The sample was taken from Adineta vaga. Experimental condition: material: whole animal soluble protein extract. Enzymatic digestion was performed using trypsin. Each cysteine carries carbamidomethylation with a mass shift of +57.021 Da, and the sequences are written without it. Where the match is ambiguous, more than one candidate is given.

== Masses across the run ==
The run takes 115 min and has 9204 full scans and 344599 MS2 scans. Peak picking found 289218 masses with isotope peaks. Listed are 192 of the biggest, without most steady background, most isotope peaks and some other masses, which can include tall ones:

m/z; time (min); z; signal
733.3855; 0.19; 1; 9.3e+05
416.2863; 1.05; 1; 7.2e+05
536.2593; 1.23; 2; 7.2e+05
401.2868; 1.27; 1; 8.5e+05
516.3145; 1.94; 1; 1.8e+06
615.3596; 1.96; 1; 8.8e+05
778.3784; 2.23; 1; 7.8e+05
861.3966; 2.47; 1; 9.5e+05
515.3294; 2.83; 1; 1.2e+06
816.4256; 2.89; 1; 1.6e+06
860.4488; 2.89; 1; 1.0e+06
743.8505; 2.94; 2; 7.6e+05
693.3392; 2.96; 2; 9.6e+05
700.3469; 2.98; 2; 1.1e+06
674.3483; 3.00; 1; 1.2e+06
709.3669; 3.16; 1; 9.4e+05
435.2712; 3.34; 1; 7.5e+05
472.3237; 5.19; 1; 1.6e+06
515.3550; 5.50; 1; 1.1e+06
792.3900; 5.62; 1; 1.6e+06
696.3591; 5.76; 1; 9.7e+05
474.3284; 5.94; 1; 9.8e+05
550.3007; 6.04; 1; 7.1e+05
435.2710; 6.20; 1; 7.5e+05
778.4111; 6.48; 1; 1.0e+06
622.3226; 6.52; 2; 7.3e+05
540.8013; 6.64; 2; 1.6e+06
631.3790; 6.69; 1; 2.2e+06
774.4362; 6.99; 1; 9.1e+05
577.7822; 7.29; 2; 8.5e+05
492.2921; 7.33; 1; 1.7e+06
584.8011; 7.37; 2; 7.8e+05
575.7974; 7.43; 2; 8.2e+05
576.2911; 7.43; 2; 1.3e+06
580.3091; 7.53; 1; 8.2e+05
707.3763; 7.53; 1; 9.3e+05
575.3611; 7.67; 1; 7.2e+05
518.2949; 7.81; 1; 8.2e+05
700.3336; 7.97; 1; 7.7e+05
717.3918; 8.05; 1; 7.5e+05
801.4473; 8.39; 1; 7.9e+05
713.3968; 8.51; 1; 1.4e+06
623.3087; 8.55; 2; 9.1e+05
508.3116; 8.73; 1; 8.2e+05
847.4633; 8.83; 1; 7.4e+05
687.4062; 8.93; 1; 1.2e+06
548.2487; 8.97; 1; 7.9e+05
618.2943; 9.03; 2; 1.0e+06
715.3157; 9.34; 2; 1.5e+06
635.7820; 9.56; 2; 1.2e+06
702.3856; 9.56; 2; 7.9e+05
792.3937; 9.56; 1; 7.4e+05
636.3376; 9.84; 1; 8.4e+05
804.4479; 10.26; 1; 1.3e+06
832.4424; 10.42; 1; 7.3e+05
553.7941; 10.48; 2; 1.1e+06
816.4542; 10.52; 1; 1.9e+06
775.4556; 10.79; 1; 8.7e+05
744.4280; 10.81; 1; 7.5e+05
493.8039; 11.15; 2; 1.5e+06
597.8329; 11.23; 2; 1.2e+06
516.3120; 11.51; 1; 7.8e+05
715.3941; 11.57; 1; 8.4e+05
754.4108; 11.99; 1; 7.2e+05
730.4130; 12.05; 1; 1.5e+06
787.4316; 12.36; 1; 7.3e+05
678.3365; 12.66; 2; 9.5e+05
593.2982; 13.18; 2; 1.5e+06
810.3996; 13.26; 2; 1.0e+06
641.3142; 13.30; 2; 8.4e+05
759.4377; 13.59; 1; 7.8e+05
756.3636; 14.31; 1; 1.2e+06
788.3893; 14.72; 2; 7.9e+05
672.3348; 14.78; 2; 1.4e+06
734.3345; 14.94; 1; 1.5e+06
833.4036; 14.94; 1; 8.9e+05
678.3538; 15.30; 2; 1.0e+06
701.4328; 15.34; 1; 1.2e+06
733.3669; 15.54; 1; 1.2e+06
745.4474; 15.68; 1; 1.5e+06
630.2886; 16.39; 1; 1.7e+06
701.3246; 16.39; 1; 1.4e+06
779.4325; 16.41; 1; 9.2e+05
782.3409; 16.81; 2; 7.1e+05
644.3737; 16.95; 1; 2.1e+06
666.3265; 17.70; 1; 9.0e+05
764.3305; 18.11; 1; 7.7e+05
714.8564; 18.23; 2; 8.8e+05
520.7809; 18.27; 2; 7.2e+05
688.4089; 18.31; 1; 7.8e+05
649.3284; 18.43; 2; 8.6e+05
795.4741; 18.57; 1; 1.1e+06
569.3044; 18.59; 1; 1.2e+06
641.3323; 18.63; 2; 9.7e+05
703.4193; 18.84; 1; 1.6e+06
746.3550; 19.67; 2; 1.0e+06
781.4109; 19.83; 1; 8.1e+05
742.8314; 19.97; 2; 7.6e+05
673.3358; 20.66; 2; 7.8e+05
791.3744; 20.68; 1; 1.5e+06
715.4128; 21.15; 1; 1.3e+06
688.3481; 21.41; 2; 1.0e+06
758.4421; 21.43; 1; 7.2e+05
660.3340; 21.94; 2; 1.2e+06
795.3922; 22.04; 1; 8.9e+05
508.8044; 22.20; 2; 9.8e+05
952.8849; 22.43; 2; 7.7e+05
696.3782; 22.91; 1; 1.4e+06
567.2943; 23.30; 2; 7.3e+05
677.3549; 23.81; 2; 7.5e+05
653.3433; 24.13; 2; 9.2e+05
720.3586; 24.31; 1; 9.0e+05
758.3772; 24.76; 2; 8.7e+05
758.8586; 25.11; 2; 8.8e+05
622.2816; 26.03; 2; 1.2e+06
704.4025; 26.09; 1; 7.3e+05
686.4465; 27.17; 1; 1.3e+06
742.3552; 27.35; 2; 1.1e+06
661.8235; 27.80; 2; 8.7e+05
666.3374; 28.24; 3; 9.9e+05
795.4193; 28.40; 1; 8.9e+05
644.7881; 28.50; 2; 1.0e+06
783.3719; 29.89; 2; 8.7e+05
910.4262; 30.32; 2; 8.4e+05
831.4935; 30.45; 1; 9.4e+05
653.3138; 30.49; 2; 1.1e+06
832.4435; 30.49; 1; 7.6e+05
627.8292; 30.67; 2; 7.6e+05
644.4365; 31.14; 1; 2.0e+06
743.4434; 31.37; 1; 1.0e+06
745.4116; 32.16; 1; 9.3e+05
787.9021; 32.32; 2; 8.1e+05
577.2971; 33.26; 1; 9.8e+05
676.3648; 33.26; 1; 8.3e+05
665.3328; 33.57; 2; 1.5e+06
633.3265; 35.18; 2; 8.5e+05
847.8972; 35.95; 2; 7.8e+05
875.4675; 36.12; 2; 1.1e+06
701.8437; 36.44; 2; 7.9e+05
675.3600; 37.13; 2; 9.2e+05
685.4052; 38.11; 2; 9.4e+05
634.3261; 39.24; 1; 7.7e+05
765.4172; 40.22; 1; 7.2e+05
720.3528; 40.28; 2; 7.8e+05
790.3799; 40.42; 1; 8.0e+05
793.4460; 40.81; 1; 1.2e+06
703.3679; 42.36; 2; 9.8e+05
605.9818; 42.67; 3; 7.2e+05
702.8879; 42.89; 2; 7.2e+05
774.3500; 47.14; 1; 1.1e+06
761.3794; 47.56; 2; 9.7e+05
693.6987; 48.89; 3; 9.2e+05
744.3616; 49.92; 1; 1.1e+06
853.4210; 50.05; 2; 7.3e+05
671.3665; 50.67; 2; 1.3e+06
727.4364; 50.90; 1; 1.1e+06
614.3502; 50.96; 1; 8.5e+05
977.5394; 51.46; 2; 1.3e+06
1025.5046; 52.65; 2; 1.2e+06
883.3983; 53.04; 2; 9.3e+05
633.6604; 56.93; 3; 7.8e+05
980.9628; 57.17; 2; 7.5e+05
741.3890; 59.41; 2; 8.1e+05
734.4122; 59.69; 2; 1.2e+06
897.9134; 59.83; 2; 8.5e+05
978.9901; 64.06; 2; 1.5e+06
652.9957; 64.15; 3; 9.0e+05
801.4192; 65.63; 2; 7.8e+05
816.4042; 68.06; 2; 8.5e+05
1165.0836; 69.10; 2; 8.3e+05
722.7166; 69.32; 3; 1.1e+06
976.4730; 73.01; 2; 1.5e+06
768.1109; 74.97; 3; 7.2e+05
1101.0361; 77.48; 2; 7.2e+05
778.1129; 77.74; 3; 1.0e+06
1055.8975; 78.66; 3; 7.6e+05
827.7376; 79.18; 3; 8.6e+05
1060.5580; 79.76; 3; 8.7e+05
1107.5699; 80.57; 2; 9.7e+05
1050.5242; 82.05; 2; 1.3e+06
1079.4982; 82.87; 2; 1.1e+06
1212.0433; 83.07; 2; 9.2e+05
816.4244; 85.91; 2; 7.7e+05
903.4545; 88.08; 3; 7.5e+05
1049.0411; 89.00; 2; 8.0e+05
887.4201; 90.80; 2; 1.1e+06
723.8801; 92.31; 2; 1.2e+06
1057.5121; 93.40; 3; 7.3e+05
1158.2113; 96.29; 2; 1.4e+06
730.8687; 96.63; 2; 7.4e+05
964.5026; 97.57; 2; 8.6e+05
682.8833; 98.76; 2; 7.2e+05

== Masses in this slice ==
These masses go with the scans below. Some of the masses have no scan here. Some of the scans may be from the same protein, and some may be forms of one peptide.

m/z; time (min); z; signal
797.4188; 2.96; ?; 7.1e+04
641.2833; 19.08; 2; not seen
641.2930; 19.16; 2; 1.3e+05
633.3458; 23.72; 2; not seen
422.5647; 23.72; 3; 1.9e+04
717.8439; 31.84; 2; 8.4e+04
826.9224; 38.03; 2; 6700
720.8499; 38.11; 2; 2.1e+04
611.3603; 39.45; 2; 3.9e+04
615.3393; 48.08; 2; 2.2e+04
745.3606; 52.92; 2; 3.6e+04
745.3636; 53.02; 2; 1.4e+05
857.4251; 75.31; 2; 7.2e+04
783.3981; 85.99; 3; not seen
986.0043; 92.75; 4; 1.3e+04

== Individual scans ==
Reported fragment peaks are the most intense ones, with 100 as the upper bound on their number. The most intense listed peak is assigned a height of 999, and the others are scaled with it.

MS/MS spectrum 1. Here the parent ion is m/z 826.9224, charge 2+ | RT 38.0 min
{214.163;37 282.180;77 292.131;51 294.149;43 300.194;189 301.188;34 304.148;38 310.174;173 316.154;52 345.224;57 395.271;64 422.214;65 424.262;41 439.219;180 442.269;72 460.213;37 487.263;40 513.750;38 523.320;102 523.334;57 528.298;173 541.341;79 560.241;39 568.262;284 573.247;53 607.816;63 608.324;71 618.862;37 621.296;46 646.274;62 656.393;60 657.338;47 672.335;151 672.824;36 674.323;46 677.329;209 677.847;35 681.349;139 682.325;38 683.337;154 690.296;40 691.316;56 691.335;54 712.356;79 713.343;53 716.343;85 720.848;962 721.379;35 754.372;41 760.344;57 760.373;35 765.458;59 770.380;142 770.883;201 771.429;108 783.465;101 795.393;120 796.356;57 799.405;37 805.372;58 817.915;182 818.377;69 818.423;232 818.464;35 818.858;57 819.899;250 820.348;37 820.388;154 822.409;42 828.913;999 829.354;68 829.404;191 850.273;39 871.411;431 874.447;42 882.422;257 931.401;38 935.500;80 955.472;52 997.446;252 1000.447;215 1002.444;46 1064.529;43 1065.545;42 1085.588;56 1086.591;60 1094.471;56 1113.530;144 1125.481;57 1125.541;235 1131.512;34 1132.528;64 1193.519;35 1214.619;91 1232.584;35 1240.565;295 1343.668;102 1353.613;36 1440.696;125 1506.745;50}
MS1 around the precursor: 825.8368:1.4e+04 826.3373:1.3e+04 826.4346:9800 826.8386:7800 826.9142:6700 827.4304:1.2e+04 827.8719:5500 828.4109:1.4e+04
Annotation: y2 = 310.174 | y3 = 439.219 | y4 = 568.262 | y5 = 681.349 | y6 = 795.393 | y7 = 882.422 | y8 = 997.446 | y9 = 1125.541 | y10 = 1240.565 | y11 2+ = 677.329 | y12 = 1440.696 | y12 2+ = 720.848 | y13 2+ = 770.380 | b3 = 300.194 | b5 = 528.298 | b6 = 656.393 | b7 = 771.429 | b10 = 1085.588 | b11 = 1214.619 | b11 2+ = 607.816 | b12 = 1343.668 | b12 2+ = 672.335 | b13 = 1506.745 | b3-H2O = 282.180 | b4-H2O = 395.271 | b9-NH3 = 955.472 | prec-H2O 2+ = 817.915 | prec-NH3 2+ = 818.423 | y13 2+ isotope = 770.883 | b10 isotope = 1086.591
First choice: LVSIDKDSNIEEYK, probability 99%
From: a variant or close relative of Uncharacterized protein (EDS130_LOCUS30410, A0A813Q5X2, Adineta ricciae)

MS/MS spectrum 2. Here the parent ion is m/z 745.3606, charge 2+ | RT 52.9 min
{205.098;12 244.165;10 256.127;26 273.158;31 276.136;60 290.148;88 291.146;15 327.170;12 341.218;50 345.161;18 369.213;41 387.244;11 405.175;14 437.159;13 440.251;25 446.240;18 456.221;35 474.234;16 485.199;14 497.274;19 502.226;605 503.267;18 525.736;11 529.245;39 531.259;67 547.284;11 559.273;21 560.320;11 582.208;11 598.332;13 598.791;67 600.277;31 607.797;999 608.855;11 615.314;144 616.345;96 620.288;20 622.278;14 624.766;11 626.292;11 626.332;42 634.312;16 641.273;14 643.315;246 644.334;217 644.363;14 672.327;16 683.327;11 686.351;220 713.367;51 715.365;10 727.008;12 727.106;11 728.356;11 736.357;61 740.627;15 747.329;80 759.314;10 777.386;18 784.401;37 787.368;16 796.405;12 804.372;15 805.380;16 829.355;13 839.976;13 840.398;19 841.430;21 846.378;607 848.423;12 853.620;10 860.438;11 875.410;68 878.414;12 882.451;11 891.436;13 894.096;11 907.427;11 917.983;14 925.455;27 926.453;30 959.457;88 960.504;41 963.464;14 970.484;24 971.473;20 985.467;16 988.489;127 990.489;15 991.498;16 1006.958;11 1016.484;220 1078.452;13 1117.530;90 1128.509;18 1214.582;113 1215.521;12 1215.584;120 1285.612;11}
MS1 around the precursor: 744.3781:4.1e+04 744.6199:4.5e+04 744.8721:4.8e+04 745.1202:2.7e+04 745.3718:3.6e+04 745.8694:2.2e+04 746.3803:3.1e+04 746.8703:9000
Annotation: y2 = 290.148 | y3 = 405.175 | y4 = 502.226 | y5 = 615.314 | y6 = 686.351 | y7 = 846.378 | y8 = 959.457 | y9 = 1016.484 | y10 = 1117.530 | y10 2+ = 559.273 | y11 = 1214.582 | y11 2+ = 607.797 | y12 = 1285.612 | y12 2+ = 643.315 | b2 = 205.098 | b3 = 276.136 | b5 = 474.234 | b6 = 531.259 | b7 = 644.334 | b8 = 804.372 | b9 = 875.410 | b10 = 988.489 | y4-NH3 = 485.199 | y7-NH3 = 829.355 | y11-H2O 2+ = 598.791 | y12-H2O 2+ = 634.312 | b5-H2O = 456.221 | b7-H2O = 626.332 | b10-H2O = 970.484 | a5 = 446.240 | a7 = 616.345 | a10 = 960.504 | prec-H2O 2+ = 736.357 | int. PTG = 256.127 | int. GAPT = 327.170 | int. ICA = 345.161 | int. PTGI = 369.213 | int. PTGIC = 529.245 | b8 isotope = 805.380 | y11 isotope = 1215.584
First choice: FGAPTGICALPDDR, probability 99%
From: Uncharacterized protein (EDS130_LOCUS30410, A0A813Q5X2, Adineta ricciae)

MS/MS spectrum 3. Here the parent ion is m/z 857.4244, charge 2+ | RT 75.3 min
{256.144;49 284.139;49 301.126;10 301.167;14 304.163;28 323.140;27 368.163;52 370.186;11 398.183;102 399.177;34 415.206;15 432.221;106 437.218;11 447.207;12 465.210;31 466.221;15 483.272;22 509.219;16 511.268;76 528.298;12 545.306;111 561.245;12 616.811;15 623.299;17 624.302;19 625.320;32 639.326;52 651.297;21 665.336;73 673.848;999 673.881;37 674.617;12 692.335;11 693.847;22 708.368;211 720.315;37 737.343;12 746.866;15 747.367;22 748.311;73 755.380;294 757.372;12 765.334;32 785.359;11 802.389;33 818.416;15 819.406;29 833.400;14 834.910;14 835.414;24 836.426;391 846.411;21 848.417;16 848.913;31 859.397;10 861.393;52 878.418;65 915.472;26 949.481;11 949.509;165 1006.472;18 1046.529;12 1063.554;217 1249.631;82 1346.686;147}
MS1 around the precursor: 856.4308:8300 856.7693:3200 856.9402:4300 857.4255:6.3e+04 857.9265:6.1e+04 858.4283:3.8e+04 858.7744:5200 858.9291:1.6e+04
Annotation: none
First choice: none found

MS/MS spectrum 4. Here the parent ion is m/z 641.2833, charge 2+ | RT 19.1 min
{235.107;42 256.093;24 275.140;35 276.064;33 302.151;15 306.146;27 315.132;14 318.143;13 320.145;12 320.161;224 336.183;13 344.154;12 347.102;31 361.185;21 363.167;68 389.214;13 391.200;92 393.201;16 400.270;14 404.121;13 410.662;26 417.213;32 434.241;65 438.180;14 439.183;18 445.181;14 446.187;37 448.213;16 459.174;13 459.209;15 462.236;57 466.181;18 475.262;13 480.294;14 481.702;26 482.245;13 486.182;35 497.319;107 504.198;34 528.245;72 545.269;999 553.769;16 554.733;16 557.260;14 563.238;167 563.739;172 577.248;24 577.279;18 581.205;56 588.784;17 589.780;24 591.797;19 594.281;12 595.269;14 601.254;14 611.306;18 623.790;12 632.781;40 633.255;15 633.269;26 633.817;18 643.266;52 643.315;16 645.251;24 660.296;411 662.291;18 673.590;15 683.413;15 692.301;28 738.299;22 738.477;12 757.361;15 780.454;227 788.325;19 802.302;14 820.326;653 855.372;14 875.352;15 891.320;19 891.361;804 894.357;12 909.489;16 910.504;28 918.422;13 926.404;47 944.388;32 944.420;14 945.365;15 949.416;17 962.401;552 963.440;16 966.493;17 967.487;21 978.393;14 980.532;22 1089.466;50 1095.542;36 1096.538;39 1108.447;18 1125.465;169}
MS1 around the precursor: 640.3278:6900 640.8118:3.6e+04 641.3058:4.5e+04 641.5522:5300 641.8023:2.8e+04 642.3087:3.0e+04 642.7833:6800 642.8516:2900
Annotation: y3 = 361.185 | y4 = 448.213 | y5 = 545.269 | y6 = 660.296 | y7 = 820.326 | y7 2+ = 410.662 | y8 = 891.361 | y8 2+ = 446.187 | y9 = 962.401 | y9 2+ = 481.702 | y10 = 1125.465 | y10 2+ = 563.238 | b3 = 320.161 | b4 = 391.200 | b5 = 462.236 | b10 = 978.393 | y3-NH3 = 344.154 | y5-NH3 = 528.245 | y6-NH3 = 643.266 | y7-H2O = 802.302 | y9-H2O = 944.388 | y9-NH3 = 945.365 | y10-NH3 = 1108.447 | y10-NH3 2+ = 554.733 | b3-H2O = 302.151 | a5 = 434.241 | int. YA = 235.107 | int. CD = 276.064 | int. YAA = 306.146 | int. ACD = 347.102 | y10 2+ isotope = 563.739
First choice: GVYAACDPSGER, probability 99%
From: Uncharacterized protein (EDS130_LOCUS30410, A0A813Q5X2, Adineta ricciae)
Probably co-isolated: GHYAYDCEIR (2+), giving y4 = 577.279 | y5 = 692.301 | y6 = 855.372 | y7 = 926.404 | y8 = 1089.466

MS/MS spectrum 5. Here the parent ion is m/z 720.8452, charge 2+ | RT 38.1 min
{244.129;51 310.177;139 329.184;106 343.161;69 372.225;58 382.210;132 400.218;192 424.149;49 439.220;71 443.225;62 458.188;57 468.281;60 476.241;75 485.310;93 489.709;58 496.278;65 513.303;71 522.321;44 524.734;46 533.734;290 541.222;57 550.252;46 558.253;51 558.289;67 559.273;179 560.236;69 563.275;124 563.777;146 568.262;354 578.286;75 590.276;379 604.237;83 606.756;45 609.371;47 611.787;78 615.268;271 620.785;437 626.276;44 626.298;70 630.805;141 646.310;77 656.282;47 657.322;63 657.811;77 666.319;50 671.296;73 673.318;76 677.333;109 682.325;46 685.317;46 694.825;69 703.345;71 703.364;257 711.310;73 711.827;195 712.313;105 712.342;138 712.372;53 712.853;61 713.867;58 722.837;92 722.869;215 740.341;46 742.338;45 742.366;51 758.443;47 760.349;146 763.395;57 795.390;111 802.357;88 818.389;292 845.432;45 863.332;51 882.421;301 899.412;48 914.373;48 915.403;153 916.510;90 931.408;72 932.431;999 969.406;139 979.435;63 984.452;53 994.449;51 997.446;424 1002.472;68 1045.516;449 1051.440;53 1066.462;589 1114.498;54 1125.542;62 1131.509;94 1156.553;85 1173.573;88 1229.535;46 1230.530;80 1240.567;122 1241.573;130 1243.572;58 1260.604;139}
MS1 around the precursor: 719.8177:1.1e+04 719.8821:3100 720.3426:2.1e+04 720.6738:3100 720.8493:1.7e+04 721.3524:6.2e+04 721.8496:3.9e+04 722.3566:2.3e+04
Relative to scan 1, this peptide measures about 212.15 Da lighter. Recurring here: scan 1's y3, y4, y6, y7, y8, y9, y10 and y11 2+. Shifted by that mass: that scan's b7 to 559.273 (b5 here), b11 to 1002.472 (b9 here), b12 to 1131.509 (b10 here).
Annotation: y2 = 310.177 | y3 = 439.220 | y4 = 568.262 | y6 = 795.390 | y7 = 882.421 | y8 = 997.446 | y9 = 1125.542 | y9 2+ = 563.275 | y10 = 1240.567 | y10 2+ = 620.785 | y11 2+ = 677.333 | b5 = 559.273 | b6 = 646.310 | b7 = 760.349 | b9 = 1002.472 | b10 = 1131.509 | y4-H2O = 550.252 | y8-H2O = 979.435 | y10-H2O 2+ = 611.787 | b7-H2O = 742.338 | b10-NH3 = 1114.498 | prec-NH3 2+ = 712.342 | y9 2+ isotope = 563.777 | y10 isotope = 1241.573
First choice: SIDKDSNIEEYK, probability 99%
From: a variant or close relative of Uncharacterized protein (EDS130_LOCUS30410, A0A813Q5X2, Adineta ricciae)

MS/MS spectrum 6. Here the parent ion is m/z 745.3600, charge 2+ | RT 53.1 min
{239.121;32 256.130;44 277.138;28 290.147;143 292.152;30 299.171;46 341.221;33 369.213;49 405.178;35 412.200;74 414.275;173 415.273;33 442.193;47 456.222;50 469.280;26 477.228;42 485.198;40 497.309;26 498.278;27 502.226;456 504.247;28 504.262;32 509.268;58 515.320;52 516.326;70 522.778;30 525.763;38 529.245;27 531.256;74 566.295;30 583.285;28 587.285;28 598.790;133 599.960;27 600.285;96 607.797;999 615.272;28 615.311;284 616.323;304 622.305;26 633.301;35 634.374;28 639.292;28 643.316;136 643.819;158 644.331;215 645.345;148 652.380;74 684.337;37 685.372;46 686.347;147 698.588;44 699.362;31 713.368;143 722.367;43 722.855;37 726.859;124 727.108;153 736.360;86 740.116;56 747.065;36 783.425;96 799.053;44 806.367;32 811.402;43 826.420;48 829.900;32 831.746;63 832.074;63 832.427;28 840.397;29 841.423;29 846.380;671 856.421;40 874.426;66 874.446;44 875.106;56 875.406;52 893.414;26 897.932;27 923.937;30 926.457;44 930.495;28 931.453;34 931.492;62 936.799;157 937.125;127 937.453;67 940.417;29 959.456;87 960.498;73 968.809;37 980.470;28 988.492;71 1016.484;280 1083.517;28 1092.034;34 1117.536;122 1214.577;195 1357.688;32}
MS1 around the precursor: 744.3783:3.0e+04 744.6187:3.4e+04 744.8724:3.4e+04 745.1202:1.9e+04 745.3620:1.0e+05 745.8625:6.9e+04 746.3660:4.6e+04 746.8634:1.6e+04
The same precursor as scan 2 and at about the same time. Shared peaks include scan 2's y6, y7, y8, y9, y10, y11, y11 2+ and y12 2+.
Annotation: y2 = 290.147 | y3 = 405.178 | y4 = 502.226 | y5 = 615.311 | y6 = 686.347 | y7 = 846.380 | y8 = 959.456 | y9 = 1016.484 | y10 = 1117.536 | y11 = 1214.577 | y11 2+ = 607.797 | y12 2+ = 643.316 | b6 = 531.256 | b9 = 875.406 | b10 = 988.492 | y4-NH3 = 485.198 | y11-H2O 2+ = 598.790 | b5-H2O = 456.222 | a10 = 960.498 | prec-H2O 2+ = 736.360 | int. PTG = 256.130 | int. PTGI = 369.213 | int. PTGIC = 529.245 | int. PTGICA = 600.285 | y12 2+ isotope = 643.819
First choice: FGAPTGICALPDDR, probability 99%
From: Uncharacterized protein (EDS130_LOCUS30410, A0A813Q5X2, Adineta ricciae)
Probably co-isolated: APWGAVGHGALYHSQSPEAQFMHTPGIK (4+), giving b4 = 412.200 | y4 = 414.275 | y5 = 515.320 | y6 = 652.380

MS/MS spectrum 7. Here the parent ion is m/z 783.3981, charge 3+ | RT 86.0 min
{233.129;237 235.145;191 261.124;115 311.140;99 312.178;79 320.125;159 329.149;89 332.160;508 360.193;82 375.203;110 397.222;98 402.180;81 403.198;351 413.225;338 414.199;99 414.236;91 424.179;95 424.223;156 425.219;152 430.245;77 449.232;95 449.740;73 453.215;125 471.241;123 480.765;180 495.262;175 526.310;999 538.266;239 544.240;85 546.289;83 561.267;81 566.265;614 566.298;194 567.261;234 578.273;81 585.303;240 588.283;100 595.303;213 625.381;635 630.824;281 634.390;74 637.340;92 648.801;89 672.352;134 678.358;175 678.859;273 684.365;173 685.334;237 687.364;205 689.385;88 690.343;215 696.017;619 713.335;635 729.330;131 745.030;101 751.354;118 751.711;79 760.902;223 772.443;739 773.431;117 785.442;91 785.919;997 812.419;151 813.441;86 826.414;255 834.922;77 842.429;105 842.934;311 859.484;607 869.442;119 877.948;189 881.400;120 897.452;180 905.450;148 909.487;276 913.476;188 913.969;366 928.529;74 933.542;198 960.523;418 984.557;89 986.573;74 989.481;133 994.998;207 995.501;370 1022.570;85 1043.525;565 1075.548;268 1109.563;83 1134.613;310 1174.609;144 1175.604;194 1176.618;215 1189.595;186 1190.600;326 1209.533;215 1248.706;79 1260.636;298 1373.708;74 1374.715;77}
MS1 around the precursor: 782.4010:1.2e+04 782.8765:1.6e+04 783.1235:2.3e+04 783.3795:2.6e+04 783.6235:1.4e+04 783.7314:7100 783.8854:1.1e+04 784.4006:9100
Annotation: none
First choice: unassigned

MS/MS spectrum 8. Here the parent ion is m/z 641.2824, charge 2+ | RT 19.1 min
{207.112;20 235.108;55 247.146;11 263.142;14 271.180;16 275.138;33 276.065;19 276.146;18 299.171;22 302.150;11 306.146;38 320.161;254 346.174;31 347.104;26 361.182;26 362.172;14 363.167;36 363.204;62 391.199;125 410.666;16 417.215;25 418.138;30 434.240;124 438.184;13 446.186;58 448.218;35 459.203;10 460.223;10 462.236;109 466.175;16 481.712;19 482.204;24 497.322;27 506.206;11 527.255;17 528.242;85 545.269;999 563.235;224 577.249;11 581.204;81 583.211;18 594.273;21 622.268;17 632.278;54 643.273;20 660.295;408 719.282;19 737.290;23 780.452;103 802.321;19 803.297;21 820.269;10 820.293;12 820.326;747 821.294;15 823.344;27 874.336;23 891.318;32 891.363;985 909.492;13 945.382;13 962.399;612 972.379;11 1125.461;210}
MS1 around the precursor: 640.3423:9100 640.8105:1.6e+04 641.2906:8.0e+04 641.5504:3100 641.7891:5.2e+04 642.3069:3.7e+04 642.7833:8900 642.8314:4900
Same precursor as scan 4 and at about the same time. Recurring here: scan 4's y6, y7, y7 2+, y8, y8 2+, y9, y10 and y10 2+.
Annotation: y3 = 361.182 | y4 = 448.218 | y5 = 545.269 | y6 = 660.295 | y7 = 820.326 | y7 2+ = 410.666 | y8 = 891.363 | y8 2+ = 446.186 | y9 = 962.399 | y10 = 1125.461 | y10 2+ = 563.235 | b3 = 320.161 | b4 = 391.199 | b5 = 462.236 | b6 = 622.268 | b7 = 737.290 | y5-H2O = 527.255 | y5-NH3 = 528.242 | y6-NH3 = 643.273 | y7-H2O = 802.321 | y7-NH3 = 803.297 | y8-NH3 = 874.336 | y9-NH3 = 945.382 | b3-H2O = 302.150 | b7-H2O = 719.282 | a4 = 363.204 | a5 = 434.240 | a6 = 594.273 | prec-H2O 2+ = 632.278 | int. YA-CO = 207.112 | int. YA = 235.108 | int. VY = 263.142 | int. CD = 276.065 | int. YAA = 306.146 | int. ACD = 347.104 | int. AACD = 418.138 | int. YAAC = 466.175
First choice: GVYAACDPSGER, probability 99%
From: Uncharacterized protein (EDS130_LOCUS30410, A0A813Q5X2, Adineta ricciae)

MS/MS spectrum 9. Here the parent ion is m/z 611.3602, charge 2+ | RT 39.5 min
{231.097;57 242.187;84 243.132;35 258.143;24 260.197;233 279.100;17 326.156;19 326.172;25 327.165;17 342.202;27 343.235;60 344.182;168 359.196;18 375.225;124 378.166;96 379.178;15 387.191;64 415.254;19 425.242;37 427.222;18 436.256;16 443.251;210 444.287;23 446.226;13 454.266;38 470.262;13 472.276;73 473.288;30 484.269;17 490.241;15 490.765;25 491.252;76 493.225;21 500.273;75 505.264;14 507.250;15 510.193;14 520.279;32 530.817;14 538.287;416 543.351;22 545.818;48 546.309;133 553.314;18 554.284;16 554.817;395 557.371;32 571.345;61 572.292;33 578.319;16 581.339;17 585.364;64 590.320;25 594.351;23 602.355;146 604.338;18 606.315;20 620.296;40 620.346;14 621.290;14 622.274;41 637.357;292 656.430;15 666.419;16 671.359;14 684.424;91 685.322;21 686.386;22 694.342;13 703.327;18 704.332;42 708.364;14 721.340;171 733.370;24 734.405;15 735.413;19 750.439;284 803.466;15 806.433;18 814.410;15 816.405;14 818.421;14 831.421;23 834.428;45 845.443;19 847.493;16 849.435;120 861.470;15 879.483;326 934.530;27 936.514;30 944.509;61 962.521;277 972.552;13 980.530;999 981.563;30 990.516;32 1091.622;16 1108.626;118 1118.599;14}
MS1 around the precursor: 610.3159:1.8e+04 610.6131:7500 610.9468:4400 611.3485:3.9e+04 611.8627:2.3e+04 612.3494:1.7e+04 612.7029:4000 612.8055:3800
Annotation: y2 = 260.197 | y3 = 375.225 | y4 = 538.287 | y5 = 637.357 | y6 = 750.439 | y7 = 879.483 | y8 = 980.530 | y8 2+ = 490.765 | y9 = 1108.626 | y9 2+ = 554.817 | b2 = 242.187 | b3 = 343.235 | b4 = 472.276 | b5 = 585.364 | b6 = 684.424 | b7 = 847.493 | b8 = 962.521 | y4-H2O = 520.279 | y7-H2O = 861.470 | y9-H2O 2+ = 545.818 | y9-NH3 2+ = 546.309 | b4-H2O = 454.266 | b6-H2O = 666.419 | b8-H2O = 944.509 | a6 = 656.430 | a8 = 934.530 | prec-H2O 2+ = 602.355 | int. TE = 231.097 | int. EL = 243.132 | int. YN[Deamidated] = 279.100 | int. TEL-H2O = 326.172 | int. ELV = 342.202 | int. TEL = 344.182 | int. VYN[Deamidated] = 378.166 | int. TELV = 443.251 | int. LVYN[Deamidated] = 491.252 | int. ELVY = 505.264
First choice: IKTELVYN[Deamidated]LK, probability 99%
From: Uncharacterized protein (EDS130_LOCUS30410, A0A813Q5X2, Adineta ricciae)

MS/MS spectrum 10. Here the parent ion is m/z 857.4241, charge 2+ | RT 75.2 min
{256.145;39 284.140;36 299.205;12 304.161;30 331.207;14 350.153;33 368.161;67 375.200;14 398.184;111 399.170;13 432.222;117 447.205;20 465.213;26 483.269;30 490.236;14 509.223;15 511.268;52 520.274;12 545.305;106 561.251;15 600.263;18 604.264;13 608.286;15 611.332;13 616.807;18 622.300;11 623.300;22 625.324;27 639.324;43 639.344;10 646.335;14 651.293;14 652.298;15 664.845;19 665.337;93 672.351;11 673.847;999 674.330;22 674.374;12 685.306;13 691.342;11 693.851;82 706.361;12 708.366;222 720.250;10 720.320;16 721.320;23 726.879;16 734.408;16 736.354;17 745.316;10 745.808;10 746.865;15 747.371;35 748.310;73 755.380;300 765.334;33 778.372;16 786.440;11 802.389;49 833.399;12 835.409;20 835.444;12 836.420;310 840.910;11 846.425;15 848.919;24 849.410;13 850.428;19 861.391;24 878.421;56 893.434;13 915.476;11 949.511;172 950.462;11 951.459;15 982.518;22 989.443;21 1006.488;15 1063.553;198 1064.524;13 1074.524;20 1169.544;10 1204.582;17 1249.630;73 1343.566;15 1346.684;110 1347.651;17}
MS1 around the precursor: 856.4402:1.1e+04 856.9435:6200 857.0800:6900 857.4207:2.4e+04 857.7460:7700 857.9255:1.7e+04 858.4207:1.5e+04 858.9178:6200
Annotation: none
First choice: no reliable match

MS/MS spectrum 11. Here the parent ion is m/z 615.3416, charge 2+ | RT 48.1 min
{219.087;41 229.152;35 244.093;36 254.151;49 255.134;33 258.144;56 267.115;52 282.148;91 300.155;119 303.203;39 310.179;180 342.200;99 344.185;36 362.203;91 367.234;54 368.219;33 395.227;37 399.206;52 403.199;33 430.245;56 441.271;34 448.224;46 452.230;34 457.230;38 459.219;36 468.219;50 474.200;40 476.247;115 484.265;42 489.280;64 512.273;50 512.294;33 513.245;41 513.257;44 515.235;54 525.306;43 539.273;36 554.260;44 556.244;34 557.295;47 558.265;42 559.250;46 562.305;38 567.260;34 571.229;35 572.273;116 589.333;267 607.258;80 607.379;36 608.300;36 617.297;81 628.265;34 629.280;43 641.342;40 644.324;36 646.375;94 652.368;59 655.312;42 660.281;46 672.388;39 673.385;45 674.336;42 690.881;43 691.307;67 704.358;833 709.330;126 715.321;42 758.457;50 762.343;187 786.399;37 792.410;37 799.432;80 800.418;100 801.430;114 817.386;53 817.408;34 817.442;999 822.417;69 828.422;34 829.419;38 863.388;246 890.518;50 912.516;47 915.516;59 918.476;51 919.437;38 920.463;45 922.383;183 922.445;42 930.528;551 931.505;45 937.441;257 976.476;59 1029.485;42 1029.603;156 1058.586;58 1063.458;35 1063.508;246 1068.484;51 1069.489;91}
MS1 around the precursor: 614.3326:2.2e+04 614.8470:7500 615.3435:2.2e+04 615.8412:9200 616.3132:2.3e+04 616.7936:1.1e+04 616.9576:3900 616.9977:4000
Annotation: y3 = 362.203 | y4 = 476.247 | y5 = 589.333 | y6 = 704.358 | y7 = 817.442 | y8 = 930.528 | y9 = 1029.603 | b3 = 300.155 | b6 = 641.342 | y4-NH3 = 459.219 | y7-H2O = 799.432 | y7-NH3 = 800.418 | y8-H2O = 912.516 | b3-H2O = 282.148 | b4-H2O = 395.227 | int. ILD = 342.200 | int. VILD = 441.271
First choice: EAVILDLNTNK, probability 99%
From: Uncharacterized protein (EDS130_LOCUS30410, A0A813Q5X2, Adineta ricciae)

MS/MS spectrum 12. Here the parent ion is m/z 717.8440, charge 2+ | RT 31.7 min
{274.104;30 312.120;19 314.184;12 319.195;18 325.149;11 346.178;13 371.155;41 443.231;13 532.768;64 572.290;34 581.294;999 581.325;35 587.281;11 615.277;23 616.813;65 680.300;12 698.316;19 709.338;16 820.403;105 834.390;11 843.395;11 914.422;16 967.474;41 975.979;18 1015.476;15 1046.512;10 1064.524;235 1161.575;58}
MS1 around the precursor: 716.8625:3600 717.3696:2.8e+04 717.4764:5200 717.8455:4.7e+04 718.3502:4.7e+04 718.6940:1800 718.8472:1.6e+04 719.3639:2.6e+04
Annotation: y3 = 319.195 | y8 = 820.403 | y9 = 967.474 | y10 = 1064.524 | y10 2+ = 532.768 | y11 = 1161.575 | y11 2+ = 581.294 | y12 2+ = 616.813 | b3 = 274.104 | b4 = 371.155 | b6 = 615.277 | y10-H2O = 1046.512 | y11-H2O 2+ = 572.290 | b7-H2O = 698.316 | a6 = 587.281 | int. PFT = 346.178 | int. PPFT = 443.231
First choice: SDAPPFTPSSEATK, probability 90%
From: a variant or close relative of Uncharacterized protein (EDS130_LOCUS30410, A0A813Q5X2, Adineta ricciae)

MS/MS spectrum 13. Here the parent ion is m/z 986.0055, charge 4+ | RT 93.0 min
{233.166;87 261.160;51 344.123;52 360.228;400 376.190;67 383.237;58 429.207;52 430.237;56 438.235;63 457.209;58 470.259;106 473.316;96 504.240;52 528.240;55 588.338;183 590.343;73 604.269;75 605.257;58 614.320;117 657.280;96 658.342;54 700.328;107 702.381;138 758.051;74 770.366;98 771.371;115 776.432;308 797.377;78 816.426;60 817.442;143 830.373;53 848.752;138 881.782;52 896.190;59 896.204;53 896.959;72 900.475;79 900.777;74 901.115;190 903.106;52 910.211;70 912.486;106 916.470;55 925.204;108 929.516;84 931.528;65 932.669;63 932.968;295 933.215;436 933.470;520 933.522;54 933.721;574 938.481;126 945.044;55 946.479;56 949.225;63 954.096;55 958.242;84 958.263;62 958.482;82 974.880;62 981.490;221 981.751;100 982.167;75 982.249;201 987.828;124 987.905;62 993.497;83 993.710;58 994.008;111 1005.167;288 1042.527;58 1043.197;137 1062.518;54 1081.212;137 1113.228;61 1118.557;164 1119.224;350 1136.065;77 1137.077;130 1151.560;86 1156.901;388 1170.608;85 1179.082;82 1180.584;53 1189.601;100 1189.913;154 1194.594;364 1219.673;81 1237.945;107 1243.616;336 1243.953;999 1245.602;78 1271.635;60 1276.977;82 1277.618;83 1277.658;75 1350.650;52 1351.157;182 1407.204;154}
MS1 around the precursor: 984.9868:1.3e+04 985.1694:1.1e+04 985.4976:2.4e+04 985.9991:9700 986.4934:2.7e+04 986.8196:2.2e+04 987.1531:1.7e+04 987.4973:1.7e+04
Annotation: y3 = 438.235 | y6 = 776.432 | y10 = 1219.673 | y15 2+ = 900.475 | y17 2+ = 993.497 | y20 2+ = 1179.082 | y27 3+ = 1042.527 | y29 3+ = 1118.557 | y30 3+ = 1156.901 | y31 3+ = 1194.594 | y32 3+ = 1243.616 | y32 4+ = 932.968 | b3 = 360.228 | b4 = 473.316 | b5 = 588.338 | b6 = 702.381 | b7 = 816.426 | b8 = 929.516 | y7-H2O 2+ = 430.237 | b8-NH3 = 912.486 | b19-H2O 2+ = 1062.518 | prec-H2O 4+ = 981.490 | prec-NH3 4+ = 981.751 | int. DNN = 344.123 | int. FLD = 376.190 | y32 4+ isotope = 933.215 | y32 4+ 2nd isotope = 933.470 | y32 4+ 3rd isotope = 933.721 | y32 3+ isotope = 1243.953
First choice: IVFLDNNLAEIGVWSFHDAAQDH[Oxidation]LLQTTPQLYQK, probability 35%
From: Uncharacterized protein (EDS130_LOCUS30410, A0A813Q5X2, Adineta ricciae), if the peptide is right

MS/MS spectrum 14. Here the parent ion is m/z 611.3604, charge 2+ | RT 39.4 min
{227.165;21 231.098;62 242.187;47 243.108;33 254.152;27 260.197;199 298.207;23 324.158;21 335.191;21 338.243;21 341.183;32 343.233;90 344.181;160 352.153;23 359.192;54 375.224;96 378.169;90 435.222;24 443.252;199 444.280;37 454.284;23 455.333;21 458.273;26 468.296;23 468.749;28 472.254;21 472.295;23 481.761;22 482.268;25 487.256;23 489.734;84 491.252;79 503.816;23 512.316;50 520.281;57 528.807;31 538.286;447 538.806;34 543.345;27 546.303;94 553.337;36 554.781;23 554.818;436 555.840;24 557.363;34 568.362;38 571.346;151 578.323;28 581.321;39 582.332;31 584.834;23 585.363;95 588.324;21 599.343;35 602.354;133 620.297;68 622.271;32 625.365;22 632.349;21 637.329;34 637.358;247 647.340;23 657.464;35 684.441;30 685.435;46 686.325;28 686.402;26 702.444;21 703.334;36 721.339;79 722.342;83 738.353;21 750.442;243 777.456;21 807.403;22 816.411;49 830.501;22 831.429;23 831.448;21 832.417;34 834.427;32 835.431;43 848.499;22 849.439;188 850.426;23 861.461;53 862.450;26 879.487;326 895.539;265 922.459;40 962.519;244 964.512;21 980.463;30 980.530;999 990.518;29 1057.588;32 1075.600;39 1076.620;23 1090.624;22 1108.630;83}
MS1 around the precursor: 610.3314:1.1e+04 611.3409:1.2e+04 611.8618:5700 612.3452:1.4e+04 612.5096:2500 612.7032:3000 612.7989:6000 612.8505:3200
The same precursor as scan 9 and at about the same time. The peaks in common include scan 9's y3, y4, y5, y6, y7, y8, y9 and y9 2+.
Annotation: y2 = 260.197 | y3 = 375.224 | y4 = 538.286 | y5 = 637.358 | y6 = 750.442 | y7 = 879.487 | y8 = 980.530 | y9 = 1108.630 | y9 2+ = 554.818 | b2 = 242.187 | b3 = 343.233 | b5 = 585.363 | b6 = 684.441 | b8 = 962.519 | b8 2+ = 481.761 | b9 = 1075.600 | y4-H2O = 520.281 | y7-H2O = 861.461 | y7-NH3 = 862.450 | y9-H2O = 1090.624 | y9-NH3 2+ = 546.303 | b9-H2O = 1057.588 | a5 = 557.363 | prec-H2O 2+ = 602.354 | int. TE = 231.098 | int. KTE-H2O = 341.183 | int. TEL = 344.181 | int. KTE = 359.192 | int. VYN[Deamidated] = 378.169 | int. TELV = 443.252 | int. LVYN[Deamidated] = 491.252
First choice: IKTELVYN[Deamidated]LK, probability 99%
From: Uncharacterized protein (EDS130_LOCUS30410, A0A813Q5X2, Adineta ricciae)

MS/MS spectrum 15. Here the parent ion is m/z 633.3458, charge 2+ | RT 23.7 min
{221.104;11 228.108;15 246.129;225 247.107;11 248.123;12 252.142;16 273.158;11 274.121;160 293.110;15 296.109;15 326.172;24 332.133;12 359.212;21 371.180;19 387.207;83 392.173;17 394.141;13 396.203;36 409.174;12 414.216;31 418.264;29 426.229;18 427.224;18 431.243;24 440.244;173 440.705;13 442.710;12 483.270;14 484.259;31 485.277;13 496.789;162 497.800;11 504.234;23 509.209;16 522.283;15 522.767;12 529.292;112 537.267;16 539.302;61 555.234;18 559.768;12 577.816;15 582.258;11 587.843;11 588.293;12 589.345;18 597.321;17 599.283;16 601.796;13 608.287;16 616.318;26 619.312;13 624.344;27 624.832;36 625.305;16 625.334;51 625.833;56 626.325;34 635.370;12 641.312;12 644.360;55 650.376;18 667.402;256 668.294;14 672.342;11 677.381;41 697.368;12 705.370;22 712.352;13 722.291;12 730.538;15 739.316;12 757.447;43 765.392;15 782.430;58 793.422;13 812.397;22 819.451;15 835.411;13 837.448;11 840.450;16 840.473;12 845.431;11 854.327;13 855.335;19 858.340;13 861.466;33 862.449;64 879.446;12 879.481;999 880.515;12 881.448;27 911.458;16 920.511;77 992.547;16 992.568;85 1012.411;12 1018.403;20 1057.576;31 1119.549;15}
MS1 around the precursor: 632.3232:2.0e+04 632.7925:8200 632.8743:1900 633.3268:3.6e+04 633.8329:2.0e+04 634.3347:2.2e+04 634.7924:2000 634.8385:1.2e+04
Annotation: y3 = 426.229 | y4 = 539.302 | y5 = 667.402 | y6 = 782.430 | y7 = 879.481 | y7 2+ = 440.244 | y8 = 992.568 | y8 2+ = 496.789 | b2 = 274.121 | b3 = 387.207 | b4 = 484.259 | b5 = 599.283 | b7 = 840.473 | y4-NH3 = 522.283 | y5-NH3 = 650.376 | y6-NH3 = 765.392 | y7-H2O = 861.466 | y7-NH3 = 862.449 | y7-H2O 2+ = 431.243 | a2 = 246.129 | a3 = 359.212 | prec-H2O 2+ = 624.344 | prec-NH3 2+ = 624.832 | int. IPD = 326.172 | int. PDKLNH = 705.370 | prec-NH3 2+ isotope = 625.334 | prec-NH3 2+ 2nd isotope = 625.833
First choice: CLIPDKLNHR, probability 99%
From: Uncharacterized protein (EDS130_LOCUS30410, A0A813Q5X2, Adineta ricciae)

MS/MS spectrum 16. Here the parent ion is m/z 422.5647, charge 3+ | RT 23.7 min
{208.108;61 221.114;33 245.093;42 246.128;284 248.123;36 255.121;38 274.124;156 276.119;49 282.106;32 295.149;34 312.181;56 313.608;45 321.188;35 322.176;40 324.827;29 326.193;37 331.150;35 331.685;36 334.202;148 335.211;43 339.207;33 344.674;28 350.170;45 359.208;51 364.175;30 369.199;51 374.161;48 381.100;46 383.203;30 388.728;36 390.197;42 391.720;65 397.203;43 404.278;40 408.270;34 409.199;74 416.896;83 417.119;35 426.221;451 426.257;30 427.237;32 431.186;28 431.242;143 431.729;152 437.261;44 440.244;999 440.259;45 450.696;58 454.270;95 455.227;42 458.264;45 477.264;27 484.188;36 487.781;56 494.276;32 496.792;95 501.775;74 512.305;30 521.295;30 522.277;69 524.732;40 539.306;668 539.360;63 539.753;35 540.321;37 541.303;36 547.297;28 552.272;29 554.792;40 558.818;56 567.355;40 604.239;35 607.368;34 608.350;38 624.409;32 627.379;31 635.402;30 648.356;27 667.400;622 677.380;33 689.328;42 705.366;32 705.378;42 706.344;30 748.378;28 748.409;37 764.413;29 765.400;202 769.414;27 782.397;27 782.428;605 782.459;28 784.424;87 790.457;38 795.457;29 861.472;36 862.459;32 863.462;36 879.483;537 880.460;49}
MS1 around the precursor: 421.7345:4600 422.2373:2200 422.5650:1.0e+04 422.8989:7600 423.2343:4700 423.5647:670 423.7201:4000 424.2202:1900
The same neutral mass as scan 15, at another charge and at about the same time. Recurring here: that scan's b2, y3, y4, y5, y6, y7, y7 2+ and y8 2+.
Annotation: y2 = 312.181 | y3 = 426.221 | y4 = 539.306 | y5 = 667.400 | y5 2+ = 334.202 | y6 = 782.428 | y6 2+ = 391.720 | y7 = 879.483 | y7 2+ = 440.244 | y8 2+ = 496.792 | b2 = 274.124 | y2-NH3 = 295.149 | y3-NH3 = 409.199 | y4-H2O = 521.295 | y4-NH3 = 522.277 | y6-H2O = 764.413 | y6-NH3 = 765.400 | y6-NH3 2+ = 383.203 | y7-H2O = 861.472 | y7-NH3 = 862.459 | y7-H2O 2+ = 431.242 | y7-NH3 2+ = 431.729 | y8-H2O 2+ = 487.781 | b3-H2O = 369.199 | a2 = 246.128 | a3 = 359.208 | prec-NH3 3+ = 416.896 | int. IPDK = 454.270 | int. PDKLNH = 705.366
First choice: CLIPDKLNHR, probability 99%
From: Uncharacterized protein (EDS130_LOCUS30410, A0A813Q5X2, Adineta ricciae)

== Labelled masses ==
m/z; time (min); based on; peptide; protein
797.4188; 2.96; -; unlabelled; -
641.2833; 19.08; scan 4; GVYAACDPSGER; Uncharacterized protein (A0A813Q5X2)
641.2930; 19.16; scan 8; GVYAACDPSGER; Uncharacterized protein (A0A813Q5X2)
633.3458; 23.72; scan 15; CLIPDKLNHR; Uncharacterized protein (A0A813Q5X2)
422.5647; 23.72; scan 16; CLIPDKLNHR; Uncharacterized protein (A0A813Q5X2)
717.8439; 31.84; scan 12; SDAPPFTPSSEATK; a variant or close relative of Uncharacterized protein (A0A813Q5X2)
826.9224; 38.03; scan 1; LVSIDKDSNIEEYK; a variant or close relative of Uncharacterized protein (A0A813Q5X2)
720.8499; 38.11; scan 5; SIDKDSNIEEYK; a variant or close relative of Uncharacterized protein (A0A813Q5X2)
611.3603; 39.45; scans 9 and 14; IKTELVYN[Deamidated]LK; Uncharacterized protein (A0A813Q5X2)
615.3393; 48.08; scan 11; EAVILDLNTNK; Uncharacterized protein (A0A813Q5X2)
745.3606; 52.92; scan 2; FGAPTGICALPDDR; Uncharacterized protein (A0A813Q5X2)
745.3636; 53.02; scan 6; FGAPTGICALPDDR; Uncharacterized protein (A0A813Q5X2)
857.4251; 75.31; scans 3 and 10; unlabelled; -
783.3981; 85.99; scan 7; unlabelled; -
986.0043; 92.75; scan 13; IVFLDNNLAEIGVWSFHDAAQDH[Oxidation]LLQTTPQLYQK (only a guess); Uncharacterized protein (A0A813Q5X2), if the peptide is right

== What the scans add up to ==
- Scans 1, 2, 4, 5, 6, 8, 9, 11, 12, 14, 15 and 16: 8 peptides of Uncharacterized protein (EDS130_LOCUS30410, A0A813Q5X2, Adineta ricciae) or of its close relatives. Scan 13 may belong here too.